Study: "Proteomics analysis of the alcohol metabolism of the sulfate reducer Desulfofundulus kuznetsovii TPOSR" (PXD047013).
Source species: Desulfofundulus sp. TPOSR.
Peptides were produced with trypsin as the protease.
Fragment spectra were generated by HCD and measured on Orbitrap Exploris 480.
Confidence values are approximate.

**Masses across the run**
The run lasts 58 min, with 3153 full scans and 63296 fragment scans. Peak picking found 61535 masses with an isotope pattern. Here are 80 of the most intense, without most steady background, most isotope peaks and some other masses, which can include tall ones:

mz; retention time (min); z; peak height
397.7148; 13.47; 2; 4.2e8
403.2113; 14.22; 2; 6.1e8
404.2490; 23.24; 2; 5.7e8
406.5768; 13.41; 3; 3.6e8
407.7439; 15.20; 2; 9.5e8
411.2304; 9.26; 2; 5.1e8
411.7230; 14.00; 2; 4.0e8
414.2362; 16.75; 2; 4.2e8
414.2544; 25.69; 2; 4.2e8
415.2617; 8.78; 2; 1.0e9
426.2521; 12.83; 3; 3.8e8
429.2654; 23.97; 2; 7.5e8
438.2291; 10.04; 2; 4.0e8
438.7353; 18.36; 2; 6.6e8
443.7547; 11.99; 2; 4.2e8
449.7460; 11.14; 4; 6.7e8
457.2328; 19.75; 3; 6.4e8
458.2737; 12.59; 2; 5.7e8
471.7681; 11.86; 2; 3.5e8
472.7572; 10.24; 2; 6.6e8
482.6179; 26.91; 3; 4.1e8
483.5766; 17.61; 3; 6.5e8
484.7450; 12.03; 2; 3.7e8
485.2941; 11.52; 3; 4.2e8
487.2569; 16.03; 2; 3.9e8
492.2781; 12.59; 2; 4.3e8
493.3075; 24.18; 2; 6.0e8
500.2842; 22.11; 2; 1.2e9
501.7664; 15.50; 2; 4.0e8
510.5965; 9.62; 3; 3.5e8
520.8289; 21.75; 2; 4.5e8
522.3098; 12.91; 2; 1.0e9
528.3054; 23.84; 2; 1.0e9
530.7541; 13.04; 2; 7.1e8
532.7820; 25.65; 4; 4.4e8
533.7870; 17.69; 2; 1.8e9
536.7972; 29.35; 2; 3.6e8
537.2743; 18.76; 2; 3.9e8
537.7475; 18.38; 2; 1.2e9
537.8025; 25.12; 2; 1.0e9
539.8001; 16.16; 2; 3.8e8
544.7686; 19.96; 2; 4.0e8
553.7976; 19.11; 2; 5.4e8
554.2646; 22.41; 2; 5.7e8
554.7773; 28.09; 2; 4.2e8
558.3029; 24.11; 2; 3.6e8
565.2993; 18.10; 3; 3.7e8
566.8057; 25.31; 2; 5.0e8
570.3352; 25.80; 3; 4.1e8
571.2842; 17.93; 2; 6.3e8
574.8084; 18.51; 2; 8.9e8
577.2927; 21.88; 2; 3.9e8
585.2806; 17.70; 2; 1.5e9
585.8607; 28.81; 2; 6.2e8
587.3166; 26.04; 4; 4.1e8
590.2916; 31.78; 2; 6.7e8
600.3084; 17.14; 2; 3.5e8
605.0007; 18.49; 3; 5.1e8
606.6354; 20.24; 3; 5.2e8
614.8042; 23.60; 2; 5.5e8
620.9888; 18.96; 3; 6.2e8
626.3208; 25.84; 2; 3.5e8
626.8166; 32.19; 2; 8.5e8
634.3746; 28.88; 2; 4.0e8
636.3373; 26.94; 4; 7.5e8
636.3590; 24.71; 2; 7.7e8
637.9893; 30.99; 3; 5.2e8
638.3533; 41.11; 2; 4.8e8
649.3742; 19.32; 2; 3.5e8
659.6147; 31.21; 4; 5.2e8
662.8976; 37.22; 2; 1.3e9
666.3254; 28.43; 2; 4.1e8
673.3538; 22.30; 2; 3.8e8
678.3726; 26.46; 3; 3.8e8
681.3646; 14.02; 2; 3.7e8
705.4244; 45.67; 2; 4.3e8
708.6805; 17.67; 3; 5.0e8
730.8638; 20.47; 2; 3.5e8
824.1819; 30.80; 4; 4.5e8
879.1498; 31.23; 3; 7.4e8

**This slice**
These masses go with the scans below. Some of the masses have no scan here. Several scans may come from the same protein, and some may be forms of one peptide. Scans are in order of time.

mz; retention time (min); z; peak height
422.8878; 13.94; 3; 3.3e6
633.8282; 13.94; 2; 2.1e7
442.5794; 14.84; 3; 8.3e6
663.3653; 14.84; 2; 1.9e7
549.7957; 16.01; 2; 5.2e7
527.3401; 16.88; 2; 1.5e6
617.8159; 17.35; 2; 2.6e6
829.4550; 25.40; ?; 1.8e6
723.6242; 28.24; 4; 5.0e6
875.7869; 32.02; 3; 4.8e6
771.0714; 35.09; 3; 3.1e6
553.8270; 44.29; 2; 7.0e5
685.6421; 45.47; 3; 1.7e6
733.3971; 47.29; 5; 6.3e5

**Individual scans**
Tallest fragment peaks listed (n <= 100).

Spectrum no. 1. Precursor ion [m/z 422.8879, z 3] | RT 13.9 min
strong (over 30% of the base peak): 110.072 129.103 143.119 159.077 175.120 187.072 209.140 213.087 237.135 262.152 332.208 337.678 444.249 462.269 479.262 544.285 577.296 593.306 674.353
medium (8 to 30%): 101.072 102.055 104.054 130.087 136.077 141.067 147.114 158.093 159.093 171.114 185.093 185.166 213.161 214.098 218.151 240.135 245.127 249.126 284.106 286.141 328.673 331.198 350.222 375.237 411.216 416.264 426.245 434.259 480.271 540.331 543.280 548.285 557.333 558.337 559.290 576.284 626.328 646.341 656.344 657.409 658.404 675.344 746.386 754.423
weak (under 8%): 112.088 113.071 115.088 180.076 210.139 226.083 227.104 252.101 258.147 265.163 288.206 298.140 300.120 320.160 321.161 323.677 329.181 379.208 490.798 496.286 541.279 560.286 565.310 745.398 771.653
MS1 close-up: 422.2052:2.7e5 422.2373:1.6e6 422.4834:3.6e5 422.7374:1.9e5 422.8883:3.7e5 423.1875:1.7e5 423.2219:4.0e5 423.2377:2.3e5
Hits: {"HVLENPDSISR": "near certain, 99%"}
From: Flotillin-like protein FloA (floA, A0A1M6AAI3, Desulfofundulus thermosubterraneus)
Peak identities: imm E (102.055), imm H (110.072), imm R-17 (112.088), y1-17 (158.093), y1 (175.120), int PD-28 (185.093), int VL-28 (185.166), a2 (209.140), int PD (213.087), int VL (213.161), b2 (237.135), b4^2+ (240.135), y2-17 (245.127), y2 (262.152), int PDS (300.120), y6-18^2+ (328.673), b3-18 (332.208), y6^2+ (337.678), b3 (350.222), y3 (375.237), y4 (462.269), b4 (479.262), y5-18 (559.290), a5 (565.310), b5-17 (576.284), y5 (577.296), b5 (593.306), y6-18 (656.344), y6 (674.353)

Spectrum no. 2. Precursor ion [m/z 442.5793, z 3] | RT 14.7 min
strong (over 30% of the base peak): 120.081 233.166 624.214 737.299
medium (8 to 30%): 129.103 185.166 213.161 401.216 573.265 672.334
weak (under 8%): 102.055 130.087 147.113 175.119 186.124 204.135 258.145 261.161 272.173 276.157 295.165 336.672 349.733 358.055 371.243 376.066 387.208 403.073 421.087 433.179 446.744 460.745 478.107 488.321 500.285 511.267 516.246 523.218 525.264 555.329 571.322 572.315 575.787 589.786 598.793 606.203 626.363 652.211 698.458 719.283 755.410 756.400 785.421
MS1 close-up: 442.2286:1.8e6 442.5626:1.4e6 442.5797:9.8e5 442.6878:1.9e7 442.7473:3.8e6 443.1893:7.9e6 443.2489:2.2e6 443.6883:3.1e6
Hits: {"ARVVEAEAEVPR": "very likely, 90%"}
From: Flotillin-like protein FloA (floA, A0A1M6AAI3, Desulfofundulus thermosubterraneus)
Peak identities: imm E (102.055), y1 (175.119), y3^2+ (186.124), y2 (272.173), y3 (371.243), y4 (500.285), b5 (555.329), y5 (571.322), b6 (626.363), b7 (755.410)

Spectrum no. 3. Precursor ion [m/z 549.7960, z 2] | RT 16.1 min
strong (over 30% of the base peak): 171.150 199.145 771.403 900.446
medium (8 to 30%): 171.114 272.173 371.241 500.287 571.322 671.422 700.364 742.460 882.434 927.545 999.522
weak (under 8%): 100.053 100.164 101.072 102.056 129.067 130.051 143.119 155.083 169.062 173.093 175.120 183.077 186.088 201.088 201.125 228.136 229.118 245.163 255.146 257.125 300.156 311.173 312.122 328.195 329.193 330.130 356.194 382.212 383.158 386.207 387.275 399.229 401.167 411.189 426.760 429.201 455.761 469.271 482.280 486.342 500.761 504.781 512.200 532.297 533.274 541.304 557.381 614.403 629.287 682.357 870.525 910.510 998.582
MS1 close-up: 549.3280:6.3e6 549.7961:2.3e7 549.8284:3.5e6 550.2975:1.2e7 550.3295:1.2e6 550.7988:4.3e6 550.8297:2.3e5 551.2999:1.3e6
Relative to scan 2, this peptide measures about 227.14 Da lighter. Recurring here: that scan's y1, y2, y3, y4 and y5. Shifted by that mass: scan 2's b6 to 399.229 (b4 here).
Hits: {"VVEAEAEVPR": "near certain, 99%"}
From: Flotillin-like protein FloA (floA, A0A1M6AAI3, Desulfofundulus thermosubterraneus)
Peak identities: imm E (102.056), a2 (171.150), int EA-28 (173.093), y1 (175.120), int EA-18 (183.077), b2 (199.145), int EA (201.088), int VE-28 (201.125), int VE (229.118), y2-17 (255.146), y2 (272.173), int VEA (300.156), int EAE-18 (312.122), int EAE (330.130), y3 (371.241), y7^2+ (386.207), b4 (399.229), int EAEA (401.167), int VEAE (429.201), y4-18 (482.280), y4 (500.287), y5 (571.322), y6-18 (682.357), y6 (700.364), y7 (771.403), y8-18 (882.434), y8 (900.446), y9 (999.522)
Apparently also in the isolation window: VAGQAGGAVLVR (2+), giving b2 (171.114), b3 (228.136), b4 (356.194), y3 (387.275), y4 (486.342), y5 (557.381), y6 (614.403), y7 (671.422), y8 (742.460), y9 (870.525), y10 (927.545), y11 (998.582)

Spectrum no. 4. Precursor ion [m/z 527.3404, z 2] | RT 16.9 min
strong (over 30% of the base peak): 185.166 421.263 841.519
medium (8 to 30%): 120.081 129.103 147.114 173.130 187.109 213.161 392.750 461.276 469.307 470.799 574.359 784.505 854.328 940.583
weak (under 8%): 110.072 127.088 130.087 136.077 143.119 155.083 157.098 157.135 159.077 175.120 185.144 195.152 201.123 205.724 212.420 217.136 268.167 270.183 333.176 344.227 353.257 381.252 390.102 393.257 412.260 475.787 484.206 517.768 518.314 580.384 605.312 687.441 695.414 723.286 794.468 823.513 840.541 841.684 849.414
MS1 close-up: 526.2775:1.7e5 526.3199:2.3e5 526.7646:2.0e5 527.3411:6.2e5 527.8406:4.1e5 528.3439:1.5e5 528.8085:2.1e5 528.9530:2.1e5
Hits: {"IVGPLIKADK": "near certain, 99%"}
From: Flotillin-like protein FloA (floA, A0A1M6AAI3, Desulfofundulus thermosubterraneus)
Peak identities: int GP-28 (127.088), y1-18 (129.103), y1-17 (130.087), y1 (147.114), int GP (155.083), int VG (157.098), a2 (185.166), b2-18 (195.152), b2 (213.161), int GPL (268.167), b3 (270.183), y3 (333.176), y6^2+ (344.227), int GPLI (381.252), y7^2+ (392.750), y8-18^2+ (412.260), y8^2+ (421.263), y4 (461.276), y9^2+ (470.799), y5 (574.359), y6 (687.441), y7 (784.505), y8-18 (823.513), y8 (841.519), y9 (940.583)

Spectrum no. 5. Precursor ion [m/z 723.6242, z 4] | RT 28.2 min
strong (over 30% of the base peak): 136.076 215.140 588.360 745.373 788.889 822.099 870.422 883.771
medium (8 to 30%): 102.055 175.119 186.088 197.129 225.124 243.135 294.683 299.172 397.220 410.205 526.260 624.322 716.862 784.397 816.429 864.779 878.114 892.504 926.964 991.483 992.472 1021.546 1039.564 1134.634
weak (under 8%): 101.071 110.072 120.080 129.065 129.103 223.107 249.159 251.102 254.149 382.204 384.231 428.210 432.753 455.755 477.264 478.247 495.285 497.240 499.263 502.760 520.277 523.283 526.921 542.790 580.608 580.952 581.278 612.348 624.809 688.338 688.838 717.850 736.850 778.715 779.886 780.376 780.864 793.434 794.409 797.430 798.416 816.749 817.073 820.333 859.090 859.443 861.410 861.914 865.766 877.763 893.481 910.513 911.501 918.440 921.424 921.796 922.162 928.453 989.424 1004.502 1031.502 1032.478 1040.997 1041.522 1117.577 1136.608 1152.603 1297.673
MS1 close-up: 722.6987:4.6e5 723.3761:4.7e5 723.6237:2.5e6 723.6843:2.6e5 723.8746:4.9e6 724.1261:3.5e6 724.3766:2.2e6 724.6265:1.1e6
Hits: {"ELGQLNRVEIYSGGQYMHLDGVTRR": "likely, 75%", "another sequence or form": "long shot, 25%"}
Peak identities: imm Q (101.071), a1 (102.055), imm H (110.072), imm Y (136.076), y1 (175.119), int GQ (186.088), a2 (215.140), int YS-28 (223.107), b2-18 (225.124), b2 (243.135), int YS (251.102), y5^2+ (294.683), int LGQ (299.172), b7-18^2+ (397.220), b4-18 (410.205), b4 (428.210), b8^2+ (455.755), y8^2+ (477.264), y12^3+ (478.247), int NRVE (499.263), b9^2+ (520.277), b5-18 (523.283), y14^3+ (526.260), y9^2+ (542.790), y5 (588.360), y10^2+ (624.322), y12^2+ (716.862), y13-17^2+ (736.850), y13^2+ (745.373), y14-18^2+ (779.886), y14-17^2+ (780.376), y20^3+ (784.397), y14^2+ (788.889), b7-18 (793.434), b7-17 (794.409), y21^3+ (822.099), y15-18^2+ (861.410), y15-17^2+ (861.914), y22^3+ (864.779), y15^2+ (870.422), b8-18 (892.504), b8-17 (893.481), b8 (910.513), y16-17^2+ (918.440), y16^2+ (926.964), y17^2+ (991.483), b9-18 (1021.546), b9 (1039.564), b10-18 (1134.634)

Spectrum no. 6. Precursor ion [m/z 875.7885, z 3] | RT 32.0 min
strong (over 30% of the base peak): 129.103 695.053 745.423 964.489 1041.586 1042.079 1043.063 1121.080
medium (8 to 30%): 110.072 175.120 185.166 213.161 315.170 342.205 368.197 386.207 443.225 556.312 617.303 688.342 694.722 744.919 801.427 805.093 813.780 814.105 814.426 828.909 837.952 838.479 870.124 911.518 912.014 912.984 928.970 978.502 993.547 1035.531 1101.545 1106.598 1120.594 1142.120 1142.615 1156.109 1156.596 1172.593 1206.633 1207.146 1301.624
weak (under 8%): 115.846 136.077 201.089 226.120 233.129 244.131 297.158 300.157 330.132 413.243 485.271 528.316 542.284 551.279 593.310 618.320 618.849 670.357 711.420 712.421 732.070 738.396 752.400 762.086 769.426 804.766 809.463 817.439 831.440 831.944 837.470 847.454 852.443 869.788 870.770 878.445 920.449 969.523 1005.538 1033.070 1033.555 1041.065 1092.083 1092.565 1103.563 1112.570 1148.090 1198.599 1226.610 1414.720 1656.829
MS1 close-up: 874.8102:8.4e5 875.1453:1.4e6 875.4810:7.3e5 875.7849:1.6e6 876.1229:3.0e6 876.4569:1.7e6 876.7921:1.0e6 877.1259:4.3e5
Hits: {"ADKAGLNVTVNQLEAHYLAGGNVDR": "near certain, 99%"}
From: Flotillin-like protein FloA (floA, A0A1M6AAI3, Desulfofundulus thermosubterraneus)
Peak identities: imm H (110.072), imm Y (136.077), y1 (175.120), b3-18 (297.158), b3 (315.170), b4-18 (368.197), b4 (386.207), b5 (443.225), b10^2+ (485.271), a6 (528.316), b11^2+ (542.284), y10^2+ (551.279), b6 (556.312), y6 (617.303), b7 (670.357), y7 (688.342), b8-17 (752.400), b8 (769.426), y8 (801.427), y15^2+ (828.909), b16^2+ (831.440), b16^2+ M+1 (831.944), precursor-18^3+ (869.788), precursor-17^3+ (870.124), y16^2+ (878.445), b17^2+ (912.984), y17-17^2+ (920.449), y17^2+ (928.970), y9 (964.489), b10 (969.523), y18^2+ (978.502), b20^2+ (1033.555), y19^2+ (1035.531), y20^2+ (1092.083), y10 (1101.545), y21^2+ (1120.594), y22^2+ (1156.109), y11 (1172.593), y12 (1301.624), y13 (1414.720), y15 (1656.829)

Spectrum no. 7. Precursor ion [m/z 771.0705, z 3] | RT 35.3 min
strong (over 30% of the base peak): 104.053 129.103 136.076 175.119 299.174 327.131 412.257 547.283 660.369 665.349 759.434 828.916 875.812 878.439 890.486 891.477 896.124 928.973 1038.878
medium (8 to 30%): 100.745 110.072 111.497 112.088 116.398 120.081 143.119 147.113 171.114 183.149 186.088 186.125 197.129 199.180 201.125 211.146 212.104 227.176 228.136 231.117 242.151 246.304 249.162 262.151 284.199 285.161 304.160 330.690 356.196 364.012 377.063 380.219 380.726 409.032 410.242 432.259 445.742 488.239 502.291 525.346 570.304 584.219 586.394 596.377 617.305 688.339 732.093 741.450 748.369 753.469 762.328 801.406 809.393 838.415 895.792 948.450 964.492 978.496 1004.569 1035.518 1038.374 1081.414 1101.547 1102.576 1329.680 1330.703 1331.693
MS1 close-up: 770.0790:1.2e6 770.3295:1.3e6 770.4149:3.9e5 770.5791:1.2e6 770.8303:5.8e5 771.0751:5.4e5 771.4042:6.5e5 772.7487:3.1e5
Relative to scan 6, this peptide measures about 314.15 Da lighter. Recurring here: scan 6's y7, y9, y10, y15^2+, y16^2+, y17^2+, y18^2+ and y19^2+. Moved by the same mass: scan 6's b7 to 356.196 (b4 here).
Hits: {"AGLNVTVNQLEAHYLAGGNVDR": "near certain, 99%"}
From: Flotillin-like protein FloA (floA, A0A1M6AAI3, Desulfofundulus thermosubterraneus)
Peak identities: imm H (110.072), imm R-17 (112.088), imm Y (136.076), y1 (175.119), int AGG (186.088), b3 (242.151), int LAGG (299.174), b4 (356.196), y6 (617.305), b13-18^2+ (665.349), y7 (688.339), y8 (801.406), y15^2+ (828.916), y16^2+ (878.439), y17^2+ (928.973), y9 (964.492), y18^2+ (978.496), y19^2+ (1035.518), y10 (1101.547), b13-18 (1329.680)

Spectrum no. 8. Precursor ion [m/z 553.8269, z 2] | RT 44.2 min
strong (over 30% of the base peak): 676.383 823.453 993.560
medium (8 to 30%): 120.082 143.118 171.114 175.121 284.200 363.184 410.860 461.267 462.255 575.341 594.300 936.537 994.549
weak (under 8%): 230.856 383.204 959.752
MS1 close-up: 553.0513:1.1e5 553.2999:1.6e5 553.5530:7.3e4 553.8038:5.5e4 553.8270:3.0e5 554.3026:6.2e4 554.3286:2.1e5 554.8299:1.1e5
Hits: {"IGIFTLVGMR": "near certain, 99%"}
From: Flotillin-like protein FloA (floA, A0A1M6AAI3, Desulfofundulus thermosubterraneus)
Peak identities: imm F (120.082), a2 (143.118), b2 (171.114), y1 (175.121), b3 (284.200), y3 (363.184), y4 (462.255), y5 (575.341), y6 (676.383), y7 (823.453), y8 (936.537), y9 (993.560)

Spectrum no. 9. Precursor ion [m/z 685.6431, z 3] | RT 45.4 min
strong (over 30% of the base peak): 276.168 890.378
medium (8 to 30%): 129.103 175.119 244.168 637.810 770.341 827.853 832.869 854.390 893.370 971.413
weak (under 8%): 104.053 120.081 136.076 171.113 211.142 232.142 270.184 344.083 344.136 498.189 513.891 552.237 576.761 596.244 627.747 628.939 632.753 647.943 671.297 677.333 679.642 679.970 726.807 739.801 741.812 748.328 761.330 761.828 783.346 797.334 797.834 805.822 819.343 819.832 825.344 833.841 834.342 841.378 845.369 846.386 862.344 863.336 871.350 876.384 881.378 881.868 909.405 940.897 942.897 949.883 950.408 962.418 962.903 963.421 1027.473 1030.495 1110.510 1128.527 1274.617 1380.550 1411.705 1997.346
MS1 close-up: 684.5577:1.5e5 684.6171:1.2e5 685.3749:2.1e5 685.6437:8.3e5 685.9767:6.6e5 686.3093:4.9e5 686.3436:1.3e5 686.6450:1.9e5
Hits: unknown

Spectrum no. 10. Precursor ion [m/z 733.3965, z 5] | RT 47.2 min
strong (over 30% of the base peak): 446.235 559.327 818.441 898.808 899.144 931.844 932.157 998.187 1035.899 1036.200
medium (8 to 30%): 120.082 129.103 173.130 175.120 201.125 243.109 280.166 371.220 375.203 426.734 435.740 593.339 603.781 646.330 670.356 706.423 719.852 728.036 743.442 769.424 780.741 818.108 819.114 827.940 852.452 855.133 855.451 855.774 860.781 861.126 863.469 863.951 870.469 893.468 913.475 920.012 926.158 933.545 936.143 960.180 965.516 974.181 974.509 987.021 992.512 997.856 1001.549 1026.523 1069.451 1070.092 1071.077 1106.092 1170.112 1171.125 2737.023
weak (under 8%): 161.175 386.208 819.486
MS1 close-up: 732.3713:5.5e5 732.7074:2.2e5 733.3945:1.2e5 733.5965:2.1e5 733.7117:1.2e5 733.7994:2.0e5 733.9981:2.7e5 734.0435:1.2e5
Relative to scan 6, this peptide measures about 1037.60 Da heavier. The peaks in common include scan 6's b4, b7, b8 and y1. Moved by the same mass, divided by the ion's charge: scan 6's y10^2+ to 1070.092 (y20^2+ here).
Hits: {"ADKAGLNVTVNQLEAHYLAGGNVDRVVDALIAAER": "near certain, 99%"}
From: Flotillin-like protein FloA (floA, A0A1M6AAI3, Desulfofundulus thermosubterraneus)
Peak identities: y1 (175.120), y5^2+ (280.166), y3 (375.203), b4 (386.208), b9-18^2+ (426.734), b9^2+ (435.740), y4 (446.235), y5 (559.327), b7 (670.356), y7 (743.442), b8 (769.424), y23^3+ (818.108), y16^2+ (827.940), b9-18 (852.452), y24^3+ (860.781), y17^2+ (863.469), b9 (870.469), y25^3+ (898.808), y25^3+ M+1 (899.144), y18^2+ (920.012), y26^3+ (931.844), y27^3+ (965.516), b28^3+ (974.181), b28^3+ M+1 (974.509), b29^3+ (997.856), b29^3+ M+1 (998.187), y19^2+ (1001.549), y20^2+ (1070.092), y22^2+ (1170.112)

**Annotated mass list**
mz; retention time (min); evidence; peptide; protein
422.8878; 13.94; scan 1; HVLENPDSISR; floA
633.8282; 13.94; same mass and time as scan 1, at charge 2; HVLENPDSISR; floA
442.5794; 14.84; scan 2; ARVVEAEAEVPR; floA
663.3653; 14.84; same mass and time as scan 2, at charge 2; ARVVEAEAEVPR; floA
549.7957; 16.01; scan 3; VVEAEAEVPR; floA
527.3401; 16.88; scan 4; IVGPLIKADK; floA
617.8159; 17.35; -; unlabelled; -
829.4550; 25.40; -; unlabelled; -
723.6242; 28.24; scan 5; ELGQLNRVEIYSGGQYMHLDGVTRR (uncertain); -
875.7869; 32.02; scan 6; ADKAGLNVTVNQLEAHYLAGGNVDR; floA
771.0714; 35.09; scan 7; AGLNVTVNQLEAHYLAGGNVDR; floA
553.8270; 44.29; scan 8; IGIFTLVGMR; floA
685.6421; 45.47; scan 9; unlabelled; -
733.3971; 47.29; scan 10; ADKAGLNVTVNQLEAHYLAGGNVDRVVDALIAAER; floA

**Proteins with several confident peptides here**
- Scans 1, 2, 3, 4, 6, 7, 8 and 10: 8 peptides of Flotillin-like protein FloA (floA, A0A1M6AAI3, Desulfofundulus thermosubterraneus). These scans cover residues 42-51, 60-101, 193-203 and 275-286 of its 338 residues.